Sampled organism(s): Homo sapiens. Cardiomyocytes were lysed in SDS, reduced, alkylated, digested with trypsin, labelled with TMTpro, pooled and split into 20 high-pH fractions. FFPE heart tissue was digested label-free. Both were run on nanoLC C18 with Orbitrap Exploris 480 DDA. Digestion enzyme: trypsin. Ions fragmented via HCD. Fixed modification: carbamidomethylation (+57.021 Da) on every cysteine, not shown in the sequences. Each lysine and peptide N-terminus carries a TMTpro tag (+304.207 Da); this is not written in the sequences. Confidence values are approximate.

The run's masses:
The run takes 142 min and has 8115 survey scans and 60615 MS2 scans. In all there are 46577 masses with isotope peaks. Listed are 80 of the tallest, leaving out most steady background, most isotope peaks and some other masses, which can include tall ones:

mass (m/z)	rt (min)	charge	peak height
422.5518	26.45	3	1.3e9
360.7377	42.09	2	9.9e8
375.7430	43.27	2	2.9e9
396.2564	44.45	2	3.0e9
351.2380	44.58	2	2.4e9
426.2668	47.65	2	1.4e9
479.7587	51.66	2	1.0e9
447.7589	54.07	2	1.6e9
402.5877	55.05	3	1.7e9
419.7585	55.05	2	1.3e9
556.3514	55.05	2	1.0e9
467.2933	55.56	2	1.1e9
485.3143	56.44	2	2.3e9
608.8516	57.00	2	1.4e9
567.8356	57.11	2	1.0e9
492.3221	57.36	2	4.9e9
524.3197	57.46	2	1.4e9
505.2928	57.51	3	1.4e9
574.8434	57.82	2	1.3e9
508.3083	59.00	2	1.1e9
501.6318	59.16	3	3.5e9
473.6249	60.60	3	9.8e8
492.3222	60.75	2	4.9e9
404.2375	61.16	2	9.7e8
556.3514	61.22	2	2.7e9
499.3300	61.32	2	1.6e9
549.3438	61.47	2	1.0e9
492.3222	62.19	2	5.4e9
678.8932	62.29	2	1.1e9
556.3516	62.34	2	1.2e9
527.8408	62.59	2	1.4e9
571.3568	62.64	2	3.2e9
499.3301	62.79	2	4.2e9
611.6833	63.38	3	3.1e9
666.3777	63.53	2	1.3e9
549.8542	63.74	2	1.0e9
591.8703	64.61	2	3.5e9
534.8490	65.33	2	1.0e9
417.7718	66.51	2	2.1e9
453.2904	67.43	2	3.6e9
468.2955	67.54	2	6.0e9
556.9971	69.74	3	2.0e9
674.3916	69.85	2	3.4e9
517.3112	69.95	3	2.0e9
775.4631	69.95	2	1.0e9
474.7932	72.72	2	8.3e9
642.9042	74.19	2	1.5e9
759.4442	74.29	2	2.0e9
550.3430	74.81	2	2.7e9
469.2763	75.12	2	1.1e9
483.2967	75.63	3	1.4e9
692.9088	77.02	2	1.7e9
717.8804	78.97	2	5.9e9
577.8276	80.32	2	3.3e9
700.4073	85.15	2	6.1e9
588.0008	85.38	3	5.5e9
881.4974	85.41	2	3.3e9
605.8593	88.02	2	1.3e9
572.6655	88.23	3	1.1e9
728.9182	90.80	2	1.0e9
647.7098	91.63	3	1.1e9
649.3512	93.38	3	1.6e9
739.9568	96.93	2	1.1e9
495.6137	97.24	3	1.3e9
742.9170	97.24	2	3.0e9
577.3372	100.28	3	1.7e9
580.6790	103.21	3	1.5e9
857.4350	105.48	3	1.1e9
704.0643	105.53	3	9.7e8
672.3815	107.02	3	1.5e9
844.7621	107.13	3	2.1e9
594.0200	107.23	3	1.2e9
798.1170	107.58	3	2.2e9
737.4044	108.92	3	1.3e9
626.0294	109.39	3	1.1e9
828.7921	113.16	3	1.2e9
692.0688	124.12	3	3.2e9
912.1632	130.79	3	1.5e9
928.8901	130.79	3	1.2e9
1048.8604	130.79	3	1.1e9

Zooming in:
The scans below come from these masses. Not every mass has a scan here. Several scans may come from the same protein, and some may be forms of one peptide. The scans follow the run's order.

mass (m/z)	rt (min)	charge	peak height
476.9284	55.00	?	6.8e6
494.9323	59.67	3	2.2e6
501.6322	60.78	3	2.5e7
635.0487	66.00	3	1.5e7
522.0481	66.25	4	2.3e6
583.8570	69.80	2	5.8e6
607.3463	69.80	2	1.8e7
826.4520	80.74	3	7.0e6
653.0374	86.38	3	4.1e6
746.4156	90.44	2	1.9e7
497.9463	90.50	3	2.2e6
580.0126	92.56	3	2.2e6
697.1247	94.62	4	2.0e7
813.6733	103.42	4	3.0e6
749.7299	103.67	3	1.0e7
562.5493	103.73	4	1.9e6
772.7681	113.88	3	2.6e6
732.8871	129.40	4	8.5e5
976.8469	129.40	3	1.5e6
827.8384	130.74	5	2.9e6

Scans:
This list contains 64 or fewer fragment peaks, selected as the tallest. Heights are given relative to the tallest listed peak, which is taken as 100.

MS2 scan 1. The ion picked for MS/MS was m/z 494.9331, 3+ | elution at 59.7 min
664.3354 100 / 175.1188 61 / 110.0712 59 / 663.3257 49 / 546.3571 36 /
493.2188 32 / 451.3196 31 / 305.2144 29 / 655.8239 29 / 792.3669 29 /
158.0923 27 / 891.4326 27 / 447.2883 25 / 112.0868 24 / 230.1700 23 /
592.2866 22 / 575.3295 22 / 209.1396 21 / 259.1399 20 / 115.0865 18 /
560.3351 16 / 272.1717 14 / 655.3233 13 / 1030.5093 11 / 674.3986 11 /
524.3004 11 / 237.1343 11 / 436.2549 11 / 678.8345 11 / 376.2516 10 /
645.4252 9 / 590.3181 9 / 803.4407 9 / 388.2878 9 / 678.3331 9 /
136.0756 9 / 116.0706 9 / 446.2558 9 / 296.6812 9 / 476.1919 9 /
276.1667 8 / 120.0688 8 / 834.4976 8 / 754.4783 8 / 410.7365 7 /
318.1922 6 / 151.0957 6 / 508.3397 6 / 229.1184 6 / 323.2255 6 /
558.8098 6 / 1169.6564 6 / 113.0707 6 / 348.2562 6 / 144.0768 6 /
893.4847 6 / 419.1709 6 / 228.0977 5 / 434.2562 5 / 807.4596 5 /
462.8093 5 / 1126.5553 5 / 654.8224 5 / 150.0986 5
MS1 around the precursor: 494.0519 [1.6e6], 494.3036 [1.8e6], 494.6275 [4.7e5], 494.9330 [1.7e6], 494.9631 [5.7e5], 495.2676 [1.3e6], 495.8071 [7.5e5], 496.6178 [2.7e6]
Top hit: MRVEAVGCTR
Reliability: 99%
From: a variant or close relative of Obscurin (OBSCN, Q5VST9)
Interpreted peaks:
- 175.1188: y1
- 663.3257: y6
- 493.2188: y4
- 305.2144: cleaved tag
- 792.3669: y7
- 158.0923: y1-17
- 891.4326: y8
- 112.0868: imm R-17
- 592.2866: y5
- 575.3295: b2-17
- 259.1399: y2-17
- 1030.5093: y9-17
- 674.3986: b3-17
- 524.3004: b7^2+
- 436.2549: b1
- 803.4407: b4-17
- 446.2558: b5^2+
- 296.6812: b2^2+
- 476.1919: y4-17
- 276.1667: y2
- 410.7365: b4^2+
- 419.1709: y3-17

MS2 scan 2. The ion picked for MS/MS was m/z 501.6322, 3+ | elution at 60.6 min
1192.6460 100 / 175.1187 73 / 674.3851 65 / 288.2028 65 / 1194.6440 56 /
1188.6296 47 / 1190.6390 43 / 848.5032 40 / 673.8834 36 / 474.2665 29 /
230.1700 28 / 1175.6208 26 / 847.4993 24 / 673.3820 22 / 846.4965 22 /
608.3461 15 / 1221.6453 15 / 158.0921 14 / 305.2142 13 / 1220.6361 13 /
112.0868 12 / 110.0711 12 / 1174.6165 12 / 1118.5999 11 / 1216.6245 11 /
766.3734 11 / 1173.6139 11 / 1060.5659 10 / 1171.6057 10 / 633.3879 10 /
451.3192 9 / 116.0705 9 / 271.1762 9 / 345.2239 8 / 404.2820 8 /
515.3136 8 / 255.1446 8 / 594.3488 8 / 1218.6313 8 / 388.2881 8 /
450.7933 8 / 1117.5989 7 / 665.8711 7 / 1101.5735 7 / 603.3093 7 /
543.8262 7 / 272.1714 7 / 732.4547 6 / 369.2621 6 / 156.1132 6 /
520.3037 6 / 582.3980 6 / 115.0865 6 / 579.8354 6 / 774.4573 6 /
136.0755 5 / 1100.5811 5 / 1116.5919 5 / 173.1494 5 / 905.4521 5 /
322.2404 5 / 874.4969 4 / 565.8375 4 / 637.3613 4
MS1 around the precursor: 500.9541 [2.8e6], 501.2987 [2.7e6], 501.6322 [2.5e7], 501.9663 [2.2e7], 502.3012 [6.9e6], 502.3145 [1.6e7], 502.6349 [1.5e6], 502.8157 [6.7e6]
Top hit: KYEGEIR
Reliability: 99%
From: Cingulin-like protein 1 (CGNL1, Q0VF96)
Interpreted peaks:
- 175.1187: y1
- 288.2028: y2
- 474.2665: y4
- 608.3461: b5^2+
- 158.0921: y1-17
- 305.2142: cleaved tag
- 112.0868: imm R-17
- 766.3734: y6
- 271.1762: y2-17
- 515.3136: b3^2+
- 450.7933: b2^2+
- 603.3093: y5
- 543.8262: b4^2+
- 369.2621: b1^2+
- 136.0755: imm Y

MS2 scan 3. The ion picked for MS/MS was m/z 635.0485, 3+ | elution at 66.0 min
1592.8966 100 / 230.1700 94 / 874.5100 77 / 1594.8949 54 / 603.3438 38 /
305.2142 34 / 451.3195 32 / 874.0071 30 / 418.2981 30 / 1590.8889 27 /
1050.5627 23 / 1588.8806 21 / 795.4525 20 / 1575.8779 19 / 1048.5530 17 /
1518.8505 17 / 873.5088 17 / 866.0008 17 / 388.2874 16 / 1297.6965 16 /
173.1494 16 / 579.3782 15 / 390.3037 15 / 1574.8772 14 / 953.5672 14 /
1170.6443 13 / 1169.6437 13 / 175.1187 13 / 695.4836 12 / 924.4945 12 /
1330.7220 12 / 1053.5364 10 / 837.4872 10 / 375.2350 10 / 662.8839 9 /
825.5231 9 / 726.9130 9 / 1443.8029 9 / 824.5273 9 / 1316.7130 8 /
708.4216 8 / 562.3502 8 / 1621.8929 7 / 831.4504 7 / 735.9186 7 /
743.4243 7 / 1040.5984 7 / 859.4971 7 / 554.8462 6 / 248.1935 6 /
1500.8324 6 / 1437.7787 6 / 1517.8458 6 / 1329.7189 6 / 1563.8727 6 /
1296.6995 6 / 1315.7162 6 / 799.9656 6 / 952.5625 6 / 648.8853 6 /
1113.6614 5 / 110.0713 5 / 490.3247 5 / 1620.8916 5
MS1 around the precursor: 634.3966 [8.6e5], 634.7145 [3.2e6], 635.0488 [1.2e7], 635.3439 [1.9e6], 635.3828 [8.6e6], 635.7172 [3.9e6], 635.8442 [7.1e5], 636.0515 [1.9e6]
Top hit: LKEESEQK
Reliability: 99%
From: Cingulin-like protein 1 (CGNL1, Q0VF96)
Interpreted peaks:
- 305.2142: cleaved tag
- 451.3195: y1
- 418.2981: b1
- 795.4525: y4
- 579.3782: y2
- 390.3037: a1
- 924.4945: y5
- 1053.5364: y6
- 662.8839: b6^2+
- 726.9130: b7^2+
- 708.4216: y3
- 562.3502: y2-17
- 743.4243: y7^2+
- 554.8462: b4^2+
- 490.3247: b3^2+

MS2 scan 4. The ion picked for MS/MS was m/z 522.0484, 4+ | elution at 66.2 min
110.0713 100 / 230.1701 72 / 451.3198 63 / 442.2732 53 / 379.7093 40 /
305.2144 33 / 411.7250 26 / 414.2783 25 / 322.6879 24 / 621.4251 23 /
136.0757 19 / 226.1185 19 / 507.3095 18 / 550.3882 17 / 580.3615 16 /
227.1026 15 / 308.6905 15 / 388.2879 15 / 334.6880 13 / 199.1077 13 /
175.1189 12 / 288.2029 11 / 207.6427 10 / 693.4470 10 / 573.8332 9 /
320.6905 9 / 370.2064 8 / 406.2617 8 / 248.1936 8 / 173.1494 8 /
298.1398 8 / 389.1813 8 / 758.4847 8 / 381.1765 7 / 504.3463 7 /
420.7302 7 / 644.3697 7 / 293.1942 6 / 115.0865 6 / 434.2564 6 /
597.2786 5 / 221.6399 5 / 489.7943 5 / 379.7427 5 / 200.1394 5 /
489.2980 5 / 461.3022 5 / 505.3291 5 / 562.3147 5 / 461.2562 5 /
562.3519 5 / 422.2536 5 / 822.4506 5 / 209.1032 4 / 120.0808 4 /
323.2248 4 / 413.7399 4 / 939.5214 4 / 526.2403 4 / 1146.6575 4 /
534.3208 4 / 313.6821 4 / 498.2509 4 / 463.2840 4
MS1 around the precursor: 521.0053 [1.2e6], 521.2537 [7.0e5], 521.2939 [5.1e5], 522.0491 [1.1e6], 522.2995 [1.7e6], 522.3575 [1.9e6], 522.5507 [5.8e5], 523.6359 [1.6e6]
Top hit: HPEATVPQYHAVK
Reliability: 99%
From: Integrin alpha-7 (ITGA7, Q13683)
Interpreted peaks:
- 110.0713: imm H
- 451.3198: y1
- 442.2732: b1
- 305.2144: cleaved tag
- 411.7250: b5-18^2+
- 414.2783: a1
- 621.4251: y3
- 136.0757: imm Y
- 226.1185: internal-PQ
- 550.3882: y2
- 227.1026: internal-PE
- 334.6880: b3^2+
- 199.1077: internal-PE-28
- 573.8332: y7^2+
- 370.2064: b4^2+
- 298.1398: internal-PEA
- 389.1813: internal-PQY
- 758.4847: y4
- 420.7302: b5^2+
- 597.2786: internal-PQYHA
- 221.6399: b1^2+
- 379.7427: y4^2+
- 461.2562: b6-18^2+
- 822.4506: y12^2+
- 209.1032: internal-HA
- 939.5214: b6
- 526.2403: internal-PQYH
- 1146.6575: y7

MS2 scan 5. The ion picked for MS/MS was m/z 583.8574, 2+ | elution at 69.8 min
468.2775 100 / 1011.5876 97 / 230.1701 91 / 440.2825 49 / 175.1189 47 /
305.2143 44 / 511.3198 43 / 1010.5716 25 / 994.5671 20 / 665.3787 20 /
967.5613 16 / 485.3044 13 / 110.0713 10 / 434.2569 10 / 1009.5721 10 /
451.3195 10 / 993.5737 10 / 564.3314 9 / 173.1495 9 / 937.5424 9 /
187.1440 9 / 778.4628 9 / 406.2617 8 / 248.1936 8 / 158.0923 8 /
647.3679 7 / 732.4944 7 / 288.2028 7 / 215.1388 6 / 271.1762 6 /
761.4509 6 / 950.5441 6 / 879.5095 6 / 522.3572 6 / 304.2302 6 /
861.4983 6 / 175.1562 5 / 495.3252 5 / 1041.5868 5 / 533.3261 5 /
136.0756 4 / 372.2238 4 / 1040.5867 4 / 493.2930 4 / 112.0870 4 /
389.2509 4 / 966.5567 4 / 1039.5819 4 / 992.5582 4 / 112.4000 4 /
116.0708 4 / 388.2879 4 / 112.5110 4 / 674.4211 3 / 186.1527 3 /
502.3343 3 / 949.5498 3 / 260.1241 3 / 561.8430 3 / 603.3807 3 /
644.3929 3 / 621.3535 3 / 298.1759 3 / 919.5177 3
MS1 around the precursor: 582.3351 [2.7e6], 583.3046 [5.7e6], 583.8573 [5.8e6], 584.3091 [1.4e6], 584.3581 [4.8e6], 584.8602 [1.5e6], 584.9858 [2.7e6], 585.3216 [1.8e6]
Top hit: TSATLTIR
Reliability: 99%
From: Obscurin (OBSCN, Q5VST9)
Interpreted peaks:
- 175.1189: y1
- 305.2143: cleaved tag
- 665.3787: b4
- 485.3044: y4-17
- 564.3314: b3
- 778.4628: b5
- 406.2617: b1
- 158.0923: y1-17
- 647.3679: b4-18
- 288.2028: y2
- 271.1762: y2-17
- 761.4509: y7
- 879.5095: b6
- 861.4983: b6-18
- 372.2238: y3-17
- 493.2930: b2
- 112.0870: imm R-17
- 389.2509: y3
- 674.4211: y6
- 502.3343: y4
- 260.1241: internal-SAT
- 603.3807: y5

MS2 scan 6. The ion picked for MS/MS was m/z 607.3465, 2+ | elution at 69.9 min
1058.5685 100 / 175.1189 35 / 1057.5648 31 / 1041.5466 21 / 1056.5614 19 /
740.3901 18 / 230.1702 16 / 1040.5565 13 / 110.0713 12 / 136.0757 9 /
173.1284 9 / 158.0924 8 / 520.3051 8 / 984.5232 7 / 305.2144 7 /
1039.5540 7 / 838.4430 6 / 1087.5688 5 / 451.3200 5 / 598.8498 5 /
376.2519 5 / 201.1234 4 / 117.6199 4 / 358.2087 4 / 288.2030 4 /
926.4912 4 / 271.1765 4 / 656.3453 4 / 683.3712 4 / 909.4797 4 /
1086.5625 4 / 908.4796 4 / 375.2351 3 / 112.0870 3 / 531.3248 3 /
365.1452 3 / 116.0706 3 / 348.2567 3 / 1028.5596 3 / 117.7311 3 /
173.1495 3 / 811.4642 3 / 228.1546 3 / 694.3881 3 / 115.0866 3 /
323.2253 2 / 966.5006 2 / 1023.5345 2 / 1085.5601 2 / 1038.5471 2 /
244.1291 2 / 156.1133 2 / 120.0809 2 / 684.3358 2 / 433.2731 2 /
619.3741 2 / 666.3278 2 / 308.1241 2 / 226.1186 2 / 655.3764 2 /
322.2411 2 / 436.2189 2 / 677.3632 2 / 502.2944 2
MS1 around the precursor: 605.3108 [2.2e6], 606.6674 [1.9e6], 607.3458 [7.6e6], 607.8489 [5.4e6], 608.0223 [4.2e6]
Top hit: AGSYGVSIR
Reliability: 99%
From: Cingulin-like protein 1 (CGNL1, Q0VF96)
Interpreted peaks:
- 175.1189: y1
- 740.3901: b5
- 136.0757: imm Y
- 158.0924: y1-17
- 520.3051: b3
- 305.2144: cleaved tag
- 838.4430: y8
- 376.2519: b1
- 358.2087: y3-17
- 288.2030: y2
- 926.4912: b7
- 271.1765: y2-17
- 683.3712: b4
- 909.4797: b7-18 isotope
- 908.4796: b7-18
- 375.2351: y3
- 112.0870: imm R-17
- 531.3248: y5
- 365.1452: internal-GSYG
- 348.2567: a1
- 694.3881: y6
- 244.1291: internal-GVS
- 433.2731: b2
- 308.1241: internal-GSY
- 226.1186: internal-GVS-18
- 655.3764: a4
- 677.3632: y6-17
- 502.2944: b3-18

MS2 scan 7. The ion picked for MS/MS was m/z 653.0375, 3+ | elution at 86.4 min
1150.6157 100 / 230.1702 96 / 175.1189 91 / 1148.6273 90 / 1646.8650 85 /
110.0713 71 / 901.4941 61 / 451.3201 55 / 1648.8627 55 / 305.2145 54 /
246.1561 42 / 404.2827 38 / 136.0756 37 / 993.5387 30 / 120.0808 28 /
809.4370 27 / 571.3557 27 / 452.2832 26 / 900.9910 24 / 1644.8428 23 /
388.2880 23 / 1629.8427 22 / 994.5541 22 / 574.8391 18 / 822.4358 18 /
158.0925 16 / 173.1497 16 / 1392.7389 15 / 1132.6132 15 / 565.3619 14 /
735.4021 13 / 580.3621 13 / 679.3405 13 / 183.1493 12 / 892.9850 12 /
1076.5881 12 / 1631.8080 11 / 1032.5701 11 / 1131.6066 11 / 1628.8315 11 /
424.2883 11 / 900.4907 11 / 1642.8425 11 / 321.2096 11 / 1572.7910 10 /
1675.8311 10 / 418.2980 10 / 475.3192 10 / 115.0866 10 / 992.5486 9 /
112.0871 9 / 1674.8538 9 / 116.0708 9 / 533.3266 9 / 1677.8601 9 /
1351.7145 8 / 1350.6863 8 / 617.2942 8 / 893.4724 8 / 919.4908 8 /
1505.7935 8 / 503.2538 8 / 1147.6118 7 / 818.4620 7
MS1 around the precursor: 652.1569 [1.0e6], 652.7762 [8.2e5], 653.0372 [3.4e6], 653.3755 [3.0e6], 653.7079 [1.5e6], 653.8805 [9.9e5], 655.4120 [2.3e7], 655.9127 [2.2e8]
Top hit: FIEDVKNQEAR
Reliability: 99%
From: Obscurin (OBSCN, Q5VST9)
Interpreted peaks:
- 175.1189: y1
- 305.2145: cleaved tag
- 246.1561: y2
- 120.0808: imm F
- 809.4370: b4
- 452.2832: b1
- 574.8391: y7^2+
- 158.0925: y1-17
- 1392.7389: y9
- 565.3619: b2
- 1032.5701: y6-17
- 424.2883: a1
- 112.0871: imm R-17
- 617.2942: y5
- 503.2538: y4

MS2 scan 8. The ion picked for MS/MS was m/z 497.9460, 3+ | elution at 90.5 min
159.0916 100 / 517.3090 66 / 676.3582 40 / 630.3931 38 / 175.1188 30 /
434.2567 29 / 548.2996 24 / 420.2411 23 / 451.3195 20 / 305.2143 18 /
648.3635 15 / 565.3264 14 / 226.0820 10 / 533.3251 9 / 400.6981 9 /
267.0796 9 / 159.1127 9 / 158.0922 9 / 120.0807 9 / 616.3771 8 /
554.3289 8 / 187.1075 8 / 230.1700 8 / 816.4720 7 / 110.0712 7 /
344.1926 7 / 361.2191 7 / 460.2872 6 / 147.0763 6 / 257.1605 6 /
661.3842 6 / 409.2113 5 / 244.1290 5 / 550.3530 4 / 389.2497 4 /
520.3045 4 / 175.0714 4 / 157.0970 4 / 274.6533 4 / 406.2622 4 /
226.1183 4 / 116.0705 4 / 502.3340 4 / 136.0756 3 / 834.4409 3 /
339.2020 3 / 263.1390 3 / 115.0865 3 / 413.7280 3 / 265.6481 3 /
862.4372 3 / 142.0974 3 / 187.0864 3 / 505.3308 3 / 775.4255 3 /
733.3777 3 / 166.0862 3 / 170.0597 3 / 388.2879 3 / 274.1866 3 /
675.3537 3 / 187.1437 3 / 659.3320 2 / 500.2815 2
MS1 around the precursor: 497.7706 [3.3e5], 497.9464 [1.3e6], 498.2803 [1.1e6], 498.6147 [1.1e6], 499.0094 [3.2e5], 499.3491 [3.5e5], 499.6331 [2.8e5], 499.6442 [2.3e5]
Top hit: ENQWLGVSVR
Reliability: 99%
From: Integrin alpha-7 (ITGA7, Q13683)
Interpreted peaks:
- 159.0916: imm W
- 517.3090: y5
- 676.3582: b3
- 630.3931: y6
- 175.1188: y1
- 434.2567: b1
- 548.2996: b2
- 305.2143: cleaved tag
- 648.3635: a3
- 159.1127: internal-VS-28
- 158.0922: y1-17
- 187.1075: internal-VS
- 816.4720: y7
- 344.1926: y3-17
- 361.2191: y3
- 460.2872: y4
- 257.1605: y2-17
- 244.1290: internal-GVS
- 520.3045: a2
- 157.0970: internal-GV
- 406.2622: a1
- 226.1183: internal-GVS-18
- 834.4409: a4
- 862.4372: b4
- 274.1866: y2
- 659.3320: b3-17
- 500.2815: y5-17
Looks chimeric with: DLQNVNITLR/3 at m/z 497.29, with y3 389.2497, y4 502.3340, b2 533.3251, y5 616.3771, b3 661.3842, b4 775.4255

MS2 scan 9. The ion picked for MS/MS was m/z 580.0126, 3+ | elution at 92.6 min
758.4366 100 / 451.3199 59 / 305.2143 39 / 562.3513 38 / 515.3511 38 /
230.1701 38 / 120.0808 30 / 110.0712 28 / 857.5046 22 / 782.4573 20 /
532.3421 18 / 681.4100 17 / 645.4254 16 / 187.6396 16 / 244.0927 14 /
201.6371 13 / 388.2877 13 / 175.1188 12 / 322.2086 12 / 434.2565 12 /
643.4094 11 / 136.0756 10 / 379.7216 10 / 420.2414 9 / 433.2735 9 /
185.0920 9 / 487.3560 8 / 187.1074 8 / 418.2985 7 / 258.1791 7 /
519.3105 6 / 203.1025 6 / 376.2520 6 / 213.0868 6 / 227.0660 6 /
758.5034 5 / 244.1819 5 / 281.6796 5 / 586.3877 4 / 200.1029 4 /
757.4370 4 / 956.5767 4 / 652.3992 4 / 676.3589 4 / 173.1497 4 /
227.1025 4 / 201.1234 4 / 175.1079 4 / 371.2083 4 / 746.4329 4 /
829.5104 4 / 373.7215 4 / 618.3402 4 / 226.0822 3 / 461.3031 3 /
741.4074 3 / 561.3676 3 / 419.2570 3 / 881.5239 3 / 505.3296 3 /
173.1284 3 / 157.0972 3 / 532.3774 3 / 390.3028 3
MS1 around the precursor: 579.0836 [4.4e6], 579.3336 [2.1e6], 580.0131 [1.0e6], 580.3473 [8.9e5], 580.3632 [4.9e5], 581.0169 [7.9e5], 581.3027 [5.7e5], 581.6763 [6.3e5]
Top hit: PLQDVVTTEK
Reliability: 99%
From: Obscurin (OBSCN, Q5VST9)
Interpreted peaks:
- 758.4366: b4
- 451.3199: y1
- 305.2143: cleaved tag
- 562.3513: y2-18
- 515.3511: b2
- 857.5046: b5
- 782.4573: y4
- 681.4100: y3
- 244.0927: internal-QD
- 643.4094: b3
- 185.0920: internal-TT-18
- 487.3560: a2
- 203.1025: internal-TT
- 281.6796: y2-18^2+
- 956.5767: b6
- 201.1234: internal-VT
- 175.1079: internal-TT-28
- 829.5104: a5
- 741.4074: b4-17
- 881.5239: y5
- 173.1284: internal-VT-28

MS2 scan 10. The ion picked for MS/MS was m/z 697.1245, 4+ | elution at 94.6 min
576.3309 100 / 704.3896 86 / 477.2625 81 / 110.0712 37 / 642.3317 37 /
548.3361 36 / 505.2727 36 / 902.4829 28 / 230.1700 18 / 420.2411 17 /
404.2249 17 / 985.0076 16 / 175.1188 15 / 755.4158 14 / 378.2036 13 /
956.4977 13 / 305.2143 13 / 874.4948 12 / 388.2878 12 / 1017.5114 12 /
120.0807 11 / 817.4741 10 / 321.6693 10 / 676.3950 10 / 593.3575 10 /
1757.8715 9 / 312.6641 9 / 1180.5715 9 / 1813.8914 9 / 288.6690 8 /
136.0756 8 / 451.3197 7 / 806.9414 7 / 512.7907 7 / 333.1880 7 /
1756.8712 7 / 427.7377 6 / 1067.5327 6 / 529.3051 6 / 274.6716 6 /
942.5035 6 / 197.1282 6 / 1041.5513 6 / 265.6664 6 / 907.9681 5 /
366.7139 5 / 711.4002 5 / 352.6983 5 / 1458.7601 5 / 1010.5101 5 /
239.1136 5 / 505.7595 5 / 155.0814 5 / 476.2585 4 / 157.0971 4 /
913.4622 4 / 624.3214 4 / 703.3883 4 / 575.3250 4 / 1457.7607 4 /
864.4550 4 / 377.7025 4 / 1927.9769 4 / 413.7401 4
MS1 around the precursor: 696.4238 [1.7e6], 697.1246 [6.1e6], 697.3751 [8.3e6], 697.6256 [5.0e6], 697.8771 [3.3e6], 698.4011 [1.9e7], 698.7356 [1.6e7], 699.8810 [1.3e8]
Top hit: DGVQLGPSDKYDFLHTAGTR
Reliability: 99%
From: Obscurin (OBSCN, Q5VST9)
Interpreted peaks:
- 576.3309: b3
- 704.3896: b4
- 477.2625: b2
- 110.0712: imm H
- 642.3317: y6
- 548.3361: a3
- 505.2727: y5
- 902.4829: y8
- 420.2411: b1
- 404.2249: y4
- 985.0076: y15^2+
- 175.1188: y1
- 755.4158: y7
- 956.4977: y14^2+
- 305.2143: cleaved tag
- 874.4948: b6
- 1017.5114: y9
- 120.0807: imm F
- 817.4741: b5
- 321.6693: y6^2+
- 676.3950: a4
- 312.6641: y6-18^2+
- 1180.5715: y10
- 136.0756: imm Y
- 806.9414: y11^2+
- 333.1880: y3
- 942.5035: b12^2+
- 1041.5513: y16^2+
- 907.9681: y13^2+
- 711.4002: internal-DKY
- 1010.5101: internal-PSDKYD
- 239.1136: internal-HT
- 155.0814: internal-GP
- 157.0971: internal-GV
- 624.3214: y6-18
- 864.4550: y12^2+

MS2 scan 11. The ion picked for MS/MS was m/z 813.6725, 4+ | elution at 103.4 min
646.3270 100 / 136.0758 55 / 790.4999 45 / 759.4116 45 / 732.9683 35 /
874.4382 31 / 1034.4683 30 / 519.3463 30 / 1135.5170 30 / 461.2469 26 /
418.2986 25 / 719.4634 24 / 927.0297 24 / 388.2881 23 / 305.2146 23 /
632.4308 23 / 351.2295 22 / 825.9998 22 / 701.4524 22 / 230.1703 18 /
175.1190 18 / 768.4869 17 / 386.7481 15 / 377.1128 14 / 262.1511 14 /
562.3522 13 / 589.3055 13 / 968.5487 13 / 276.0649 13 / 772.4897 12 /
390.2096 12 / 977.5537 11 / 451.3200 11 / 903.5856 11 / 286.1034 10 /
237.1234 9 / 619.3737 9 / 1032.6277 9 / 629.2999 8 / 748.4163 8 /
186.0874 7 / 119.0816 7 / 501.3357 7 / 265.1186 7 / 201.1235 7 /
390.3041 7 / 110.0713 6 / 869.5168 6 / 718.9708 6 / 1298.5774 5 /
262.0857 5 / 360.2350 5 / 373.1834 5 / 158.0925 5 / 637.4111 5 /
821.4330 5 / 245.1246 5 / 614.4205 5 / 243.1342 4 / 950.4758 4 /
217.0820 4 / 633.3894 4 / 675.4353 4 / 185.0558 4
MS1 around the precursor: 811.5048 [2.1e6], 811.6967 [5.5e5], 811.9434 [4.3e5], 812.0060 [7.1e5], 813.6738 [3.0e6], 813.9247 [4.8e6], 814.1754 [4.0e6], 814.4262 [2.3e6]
Top hit: LTISALEKADSDTYTCDIGQAQSR
Reliability: 99%
From: Obscurin (OBSCN, Q5VST9)
Interpreted peaks:
- 646.3270: y6
- 136.0758: imm Y
- 790.4999: b5
- 759.4116: y7
- 732.9683: b8^2+
- 874.4382: y8
- 1034.4683: y9
- 519.3463: b2
- 1135.5170: y10
- 461.2469: y4
- 418.2986: b1
- 719.4634: b4
- 927.0297: b12^2+
- 305.2146: cleaved tag
- 632.4308: b3
- 825.9998: b10^2+
- 701.4524: b4-18
- 175.1190: y1
- 768.4869: b9^2+
- 377.1128: internal-TCD
- 262.1511: y2
- 562.3522: internal-EK
- 589.3055: y5
- 968.5487: b13-18^2+
- 276.0649: internal-CD
- 772.4897: b5-18
- 390.2096: y3
- 977.5537: b13^2+
- 903.5856: b6
- 237.1234: internal-TY-28
- 619.3737: internal-KAD
- 1032.6277: b7
- 629.2999: y6-17
- 748.4163: internal-EKAD
- 186.0874: internal-GQ
- 501.3357: b2-18
- 265.1186: internal-TY
- 201.1235: internal-IS
- 390.3041: a1
- 869.5168: b11^2+
- 1298.5774: y11
- 262.0857: internal-TC
- 373.1834: y3-17
- 158.0925: y1-17
- 245.1246: y2-17
- 614.4205: b3-18
- 243.1342: internal-LE
- 217.0820: internal-DT
- 633.3894: internal-EKA
- 675.4353: internal-LEK

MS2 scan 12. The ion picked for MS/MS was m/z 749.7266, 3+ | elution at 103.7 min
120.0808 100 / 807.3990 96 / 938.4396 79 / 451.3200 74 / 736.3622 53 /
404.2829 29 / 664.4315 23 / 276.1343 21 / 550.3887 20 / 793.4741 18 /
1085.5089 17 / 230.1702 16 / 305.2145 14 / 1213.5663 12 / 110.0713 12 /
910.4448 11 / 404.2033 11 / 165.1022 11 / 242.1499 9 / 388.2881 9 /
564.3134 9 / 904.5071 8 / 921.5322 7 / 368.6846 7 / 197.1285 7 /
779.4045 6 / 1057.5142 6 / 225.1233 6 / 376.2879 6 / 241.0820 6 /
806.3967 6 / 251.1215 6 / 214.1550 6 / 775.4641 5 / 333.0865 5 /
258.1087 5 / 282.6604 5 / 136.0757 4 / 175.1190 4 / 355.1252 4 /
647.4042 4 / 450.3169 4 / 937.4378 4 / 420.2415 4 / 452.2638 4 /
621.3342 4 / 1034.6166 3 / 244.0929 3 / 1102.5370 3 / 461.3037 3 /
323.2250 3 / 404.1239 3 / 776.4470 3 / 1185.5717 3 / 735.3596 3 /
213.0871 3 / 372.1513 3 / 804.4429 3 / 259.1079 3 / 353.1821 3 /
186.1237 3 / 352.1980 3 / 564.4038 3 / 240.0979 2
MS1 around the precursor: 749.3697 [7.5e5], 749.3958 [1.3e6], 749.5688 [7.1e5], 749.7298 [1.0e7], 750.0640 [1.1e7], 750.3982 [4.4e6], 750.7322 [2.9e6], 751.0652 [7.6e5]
Top hit: VCGDAMFQLQENVK
Reliability: 99%
From: Integrin alpha-7 (ITGA7, Q13683)
Interpreted peaks:
- 120.0808: imm F
- 807.3990: b5
- 938.4396: b6
- 451.3200: y1
- 736.3622: b4
- 404.2829: b1
- 664.4315: y3
- 276.1343: internal-FQ
- 550.3887: y2
- 793.4741: y4
- 1085.5089: b7
- 305.2145: cleaved tag
- 1213.5663: b8
- 910.4448: a6
- 242.1499: internal-QL
- 564.3134: b2
- 904.5071: y5-17
- 921.5322: y5
- 779.4045: a5
- 1057.5142: a7
- 376.2879: a1
- 214.1550: internal-QL-28
- 775.4641: y4-18
- 333.0865: internal-CGD
- 258.1087: internal-QE
- 647.4042: y3-17
- 452.2638: y5-18^2+
- 621.3342: b3
- 1034.6166: y6
- 244.0929: internal-EN
- 404.1239: internal-CGDA
- 776.4470: y4-17
- 1185.5717: a8
- 372.1513: internal-QEN
- 240.0979: internal-QE-18

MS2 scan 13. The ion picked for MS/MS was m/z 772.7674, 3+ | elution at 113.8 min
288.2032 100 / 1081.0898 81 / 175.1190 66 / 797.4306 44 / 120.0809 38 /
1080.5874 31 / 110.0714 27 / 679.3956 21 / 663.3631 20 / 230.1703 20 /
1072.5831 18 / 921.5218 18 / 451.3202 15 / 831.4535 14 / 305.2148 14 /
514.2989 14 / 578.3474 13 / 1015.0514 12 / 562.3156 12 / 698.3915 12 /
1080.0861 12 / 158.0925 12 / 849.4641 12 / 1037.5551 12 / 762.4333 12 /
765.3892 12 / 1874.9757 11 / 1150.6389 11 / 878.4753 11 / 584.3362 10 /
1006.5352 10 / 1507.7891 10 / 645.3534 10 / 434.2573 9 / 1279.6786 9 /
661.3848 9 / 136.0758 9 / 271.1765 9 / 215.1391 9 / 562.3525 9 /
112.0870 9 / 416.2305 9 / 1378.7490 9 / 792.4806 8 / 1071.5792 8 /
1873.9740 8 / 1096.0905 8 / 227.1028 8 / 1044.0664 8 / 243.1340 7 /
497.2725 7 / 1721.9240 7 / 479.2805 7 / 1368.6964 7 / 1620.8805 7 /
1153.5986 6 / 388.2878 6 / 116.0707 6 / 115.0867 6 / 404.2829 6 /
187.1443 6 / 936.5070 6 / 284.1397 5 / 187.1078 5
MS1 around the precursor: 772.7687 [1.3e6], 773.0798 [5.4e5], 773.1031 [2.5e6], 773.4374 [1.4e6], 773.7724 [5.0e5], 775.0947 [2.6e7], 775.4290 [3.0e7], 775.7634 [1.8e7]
Top hit: SSVTLEVELTRPWPELR
Reliability: 99%
From: Obscurin (OBSCN, Q5VST9)
Interpreted peaks:
- 288.2032: y2
- 175.1190: y1
- 797.4306: y6
- 679.3956: b4
- 921.5218: b6
- 305.2148: cleaved tag
- 514.2989: y4
- 578.3474: b3
- 1015.0514: b15^2+
- 698.3915: y11^2+
- 158.0925: y1-17
- 1037.5551: y8-17
- 1150.6389: y9-17
- 584.3362: y9^2+
- 1006.5352: b15-17^2+
- 1507.7891: y12-17
- 1279.6786: y10-17
- 661.3848: b4-18
- 271.1765: y2-17
- 215.1391: internal-TL
- 112.0870: imm R-17
- 1378.7490: y11-17
- 792.4806: b5
- 227.1028: internal-PE
- 243.1340: internal-LE
- 497.2725: y4-17
- 1721.9240: y14-17
- 479.2805: b2
- 1620.8805: y13-17
- 187.1443: internal-TL-28
- 936.5070: y7-17
- 284.1397: internal-PW
- 187.1078: internal-SV

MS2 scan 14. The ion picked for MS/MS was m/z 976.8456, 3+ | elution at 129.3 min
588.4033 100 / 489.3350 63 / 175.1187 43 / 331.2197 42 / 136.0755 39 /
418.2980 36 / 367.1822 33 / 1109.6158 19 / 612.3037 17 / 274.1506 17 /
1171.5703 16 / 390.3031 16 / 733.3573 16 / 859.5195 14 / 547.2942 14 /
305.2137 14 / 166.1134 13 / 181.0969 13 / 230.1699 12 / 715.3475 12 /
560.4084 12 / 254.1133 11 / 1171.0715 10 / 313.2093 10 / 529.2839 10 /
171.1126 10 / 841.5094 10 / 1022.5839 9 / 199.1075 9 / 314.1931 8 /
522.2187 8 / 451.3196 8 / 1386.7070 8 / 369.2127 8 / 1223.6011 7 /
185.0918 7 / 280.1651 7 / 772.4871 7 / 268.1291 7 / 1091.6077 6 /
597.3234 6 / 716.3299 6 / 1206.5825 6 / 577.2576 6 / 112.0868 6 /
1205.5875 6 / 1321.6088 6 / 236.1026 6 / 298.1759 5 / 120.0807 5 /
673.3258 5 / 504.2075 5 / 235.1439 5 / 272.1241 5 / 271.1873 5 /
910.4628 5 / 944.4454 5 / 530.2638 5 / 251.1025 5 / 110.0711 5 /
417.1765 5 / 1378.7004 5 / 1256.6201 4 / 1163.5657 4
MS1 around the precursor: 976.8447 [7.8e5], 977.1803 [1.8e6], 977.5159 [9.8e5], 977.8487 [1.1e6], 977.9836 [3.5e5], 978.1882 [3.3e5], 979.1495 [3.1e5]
Top hit: IAVPSSYSPTVALDYVLDADTDRR
Reliability: 99%
From: Integrin alpha-7 (ITGA7, Q13683)
Interpreted peaks:
- 588.4033: b3
- 489.3350: b2
- 175.1187: y1
- 331.2197: y2
- 136.0755: imm Y
- 418.2980: b1
- 367.1822: y6^2+
- 1109.6158: b8
- 612.3037: y10^2+
- 274.1506: y4^2+
- 1171.5703: y21^2+ isotope
- 390.3031: a1
- 733.3573: y6
- 859.5195: b6
- 547.2942: y4
- 305.2137: cleaved tag
- 166.1134: y2^2+
- 181.0969: internal-PT-18
- 715.3475: y6-18
- 560.4084: a3
- 254.1133: internal-PSS-18
- 1171.0715: y21^2+
- 313.2093: y2-18
- 529.2839: y4-18
- 171.1126: internal-AV
- 841.5094: b6-18
- 1022.5839: b7
- 199.1075: internal-PT
- 314.1931: y2-17
- 522.2187: internal-PSSYS
- 369.2127: internal-PTVA
- 1223.6011: y10
- 185.0918: internal-PS
- 280.1651: internal-PTV-18
- 772.4871: b5
- 1091.6077: b8-18
- 597.3234: internal-PTVALD
- 716.3299: y6-17
- 1206.5825: y10-17
- 112.0868: imm R-17
- 1205.5875: y10-18
- 1321.6088: y11-17
- 298.1759: internal-PTV
- 272.1241: internal-PSS
- 910.4628: y16^2+
- 944.4454: y8-17
- 530.2638: y4-17
- 251.1025: internal-SY

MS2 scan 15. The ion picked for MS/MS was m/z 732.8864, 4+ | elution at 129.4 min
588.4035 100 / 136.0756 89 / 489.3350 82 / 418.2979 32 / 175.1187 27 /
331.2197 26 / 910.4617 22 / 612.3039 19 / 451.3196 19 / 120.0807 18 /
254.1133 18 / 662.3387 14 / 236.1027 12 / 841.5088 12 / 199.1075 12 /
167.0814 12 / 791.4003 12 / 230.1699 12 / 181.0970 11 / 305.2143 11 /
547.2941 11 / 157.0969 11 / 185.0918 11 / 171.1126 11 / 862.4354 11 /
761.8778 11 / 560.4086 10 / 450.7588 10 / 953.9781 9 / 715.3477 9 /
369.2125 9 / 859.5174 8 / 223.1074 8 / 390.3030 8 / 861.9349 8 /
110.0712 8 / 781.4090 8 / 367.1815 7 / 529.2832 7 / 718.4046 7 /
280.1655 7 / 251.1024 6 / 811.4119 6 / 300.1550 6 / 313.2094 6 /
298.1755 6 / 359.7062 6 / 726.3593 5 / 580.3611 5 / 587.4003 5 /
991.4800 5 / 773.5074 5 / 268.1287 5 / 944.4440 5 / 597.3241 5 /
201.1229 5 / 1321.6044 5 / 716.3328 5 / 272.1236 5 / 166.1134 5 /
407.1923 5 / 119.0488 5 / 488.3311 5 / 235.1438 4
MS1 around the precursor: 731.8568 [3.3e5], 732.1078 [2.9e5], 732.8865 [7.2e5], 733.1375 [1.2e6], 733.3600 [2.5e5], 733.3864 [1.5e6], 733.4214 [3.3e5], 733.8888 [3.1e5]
The same neutral mass as scan 14, at another charge and at about the same time. Recurring here: that scan's b6, y1, y2, y2^2+, y4, y6^2+, y10^2+ and y16^2+.
Top hit: IAVPSSYSPTVALDYVLDADTDRR
Reliability: 99%
From: Integrin alpha-7 (ITGA7, Q13683)
Interpreted peaks:
- 588.4035: b3
- 136.0756: imm Y
- 489.3350: b2
- 418.2979: b1
- 175.1187: y1
- 331.2197: y2
- 910.4617: y16^2+
- 612.3039: y10^2+
- 254.1133: internal-PSS-18
- 841.5088: b6-18
- 199.1075: internal-PT
- 167.0814: internal-PS-18
- 181.0970: internal-PT-18
- 305.2143: cleaved tag
- 547.2941: y4
- 157.0969: internal-PS-28
- 185.0918: internal-PS
- 171.1126: internal-AV
- 862.4354: y15^2+ isotope
- 761.8778: y13^2+
- 560.4086: a3
- 953.9781: y17^2+
- 715.3477: y6-18
- 369.2125: internal-PTVA
- 859.5174: b6
- 223.1074: internal-SY-28
- 390.3030: a1
- 861.9349: y15^2+
- 367.1815: y6^2+
- 529.2832: y4-18
- 280.1655: internal-PTV-18
- 251.1024: internal-SY
- 811.4119: y14^2+
- 300.1550: internal-ALD
- 313.2094: y2-18
- 298.1755: internal-PTV
- 726.3593: y12^2+
- 944.4440: y8-17
- 597.3241: internal-PTVALD
- 201.1229: internal-TV
- 1321.6044: y11-17
- 716.3328: y6-17
- 272.1236: internal-PSS
- 166.1134: y2^2+

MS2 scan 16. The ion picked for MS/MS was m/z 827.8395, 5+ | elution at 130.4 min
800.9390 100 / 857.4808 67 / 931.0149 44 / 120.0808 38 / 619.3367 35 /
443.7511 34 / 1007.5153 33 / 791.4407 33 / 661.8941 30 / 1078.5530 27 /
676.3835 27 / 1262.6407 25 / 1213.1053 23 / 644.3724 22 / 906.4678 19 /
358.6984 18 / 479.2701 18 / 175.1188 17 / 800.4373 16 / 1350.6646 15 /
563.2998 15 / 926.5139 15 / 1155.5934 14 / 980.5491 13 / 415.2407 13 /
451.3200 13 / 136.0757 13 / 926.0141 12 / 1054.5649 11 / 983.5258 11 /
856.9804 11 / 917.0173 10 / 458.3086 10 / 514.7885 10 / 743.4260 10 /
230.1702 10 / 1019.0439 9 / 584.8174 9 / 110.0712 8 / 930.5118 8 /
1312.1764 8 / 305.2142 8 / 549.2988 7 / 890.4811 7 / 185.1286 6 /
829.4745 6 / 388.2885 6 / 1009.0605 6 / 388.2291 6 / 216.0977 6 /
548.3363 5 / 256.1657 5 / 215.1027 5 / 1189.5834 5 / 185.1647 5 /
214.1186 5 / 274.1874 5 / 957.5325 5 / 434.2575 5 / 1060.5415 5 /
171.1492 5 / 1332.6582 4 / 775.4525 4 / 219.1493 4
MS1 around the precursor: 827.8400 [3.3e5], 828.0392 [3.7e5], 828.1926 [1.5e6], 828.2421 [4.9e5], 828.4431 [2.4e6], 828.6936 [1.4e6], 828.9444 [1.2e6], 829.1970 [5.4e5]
Top hit: AENPLGAASAAAALVVDSDAADTASRPGTSTAALLAHLQR
Reliability: 90%
From: Obscurin (OBSCN, Q5VST9)
Interpreted peaks:
- 619.3367: b3
- 1262.6407: y25^2+
- 1213.1053: y24^2+
- 479.2701: y14^3+
- 175.1188: y1
- 926.5139: y18^2+ isotope
- 1155.5934: y23^2+
- 926.0141: y18^2+
- 1054.5649: y21^2+
- 983.5258: y19^2+
- 1019.0439: y20^2+
- 110.0712: imm H
- 1312.1764: y26^2+
- 305.2142: cleaved tag
- 829.4745: b5
- 256.1657: internal-AAL
- 214.1186: internal-AAA
- 957.5325: b7

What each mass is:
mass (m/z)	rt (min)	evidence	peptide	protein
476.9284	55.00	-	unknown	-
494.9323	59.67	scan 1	MRVEAVGCTR	a variant or close relative of OBSCN
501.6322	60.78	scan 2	KYEGEIR	CGNL1
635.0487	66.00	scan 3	LKEESEQK	CGNL1
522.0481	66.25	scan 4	HPEATVPQYHAVK	ITGA7
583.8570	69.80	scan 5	TSATLTIR	OBSCN
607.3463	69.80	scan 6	AGSYGVSIR	CGNL1
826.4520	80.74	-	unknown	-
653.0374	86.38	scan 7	FIEDVKNQEAR	OBSCN
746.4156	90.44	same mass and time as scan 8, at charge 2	ENQWLGVSVR	ITGA7
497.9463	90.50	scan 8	ENQWLGVSVR	ITGA7
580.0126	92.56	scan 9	PLQDVVTTEK	OBSCN
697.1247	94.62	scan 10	DGVQLGPSDKYDFLHTAGTR	OBSCN
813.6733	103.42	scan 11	LTISALEKADSDTYTCDIGQAQSR	OBSCN
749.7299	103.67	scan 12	VCGDAMFQLQENVK	ITGA7
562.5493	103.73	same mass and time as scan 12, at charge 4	VCGDAMFQLQENVK	ITGA7
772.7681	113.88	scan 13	SSVTLEVELTRPWPELR	OBSCN
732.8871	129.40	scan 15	IAVPSSYSPTVALDYVLDADTDRR	ITGA7
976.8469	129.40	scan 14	IAVPSSYSPTVALDYVLDADTDRR	ITGA7
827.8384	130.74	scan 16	AENPLGAASAAAALVVDSDAADTASRPGTSTAALLAHLQR	OBSCN

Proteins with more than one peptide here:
- Scans 1, 5, 7, 9, 10, 11, 13 and 16: 8 peptides of Obscurin (OBSCN, Q5VST9) or of its close relatives.
- Scans 2, 3 and 6: 3 peptides of Cingulin-like protein 1 (CGNL1, Q0VF96). These scans cover residues 37-45, 868-874 and 922-929 of its 1302 residues.
- Scans 4, 8, 12, 14 and 15: 4 peptides of Integrin alpha-7 (ITGA7, Q13683). These scans cover residues 120-129, 556-579, 614-627 and 1114-1126 of its 1181 residues.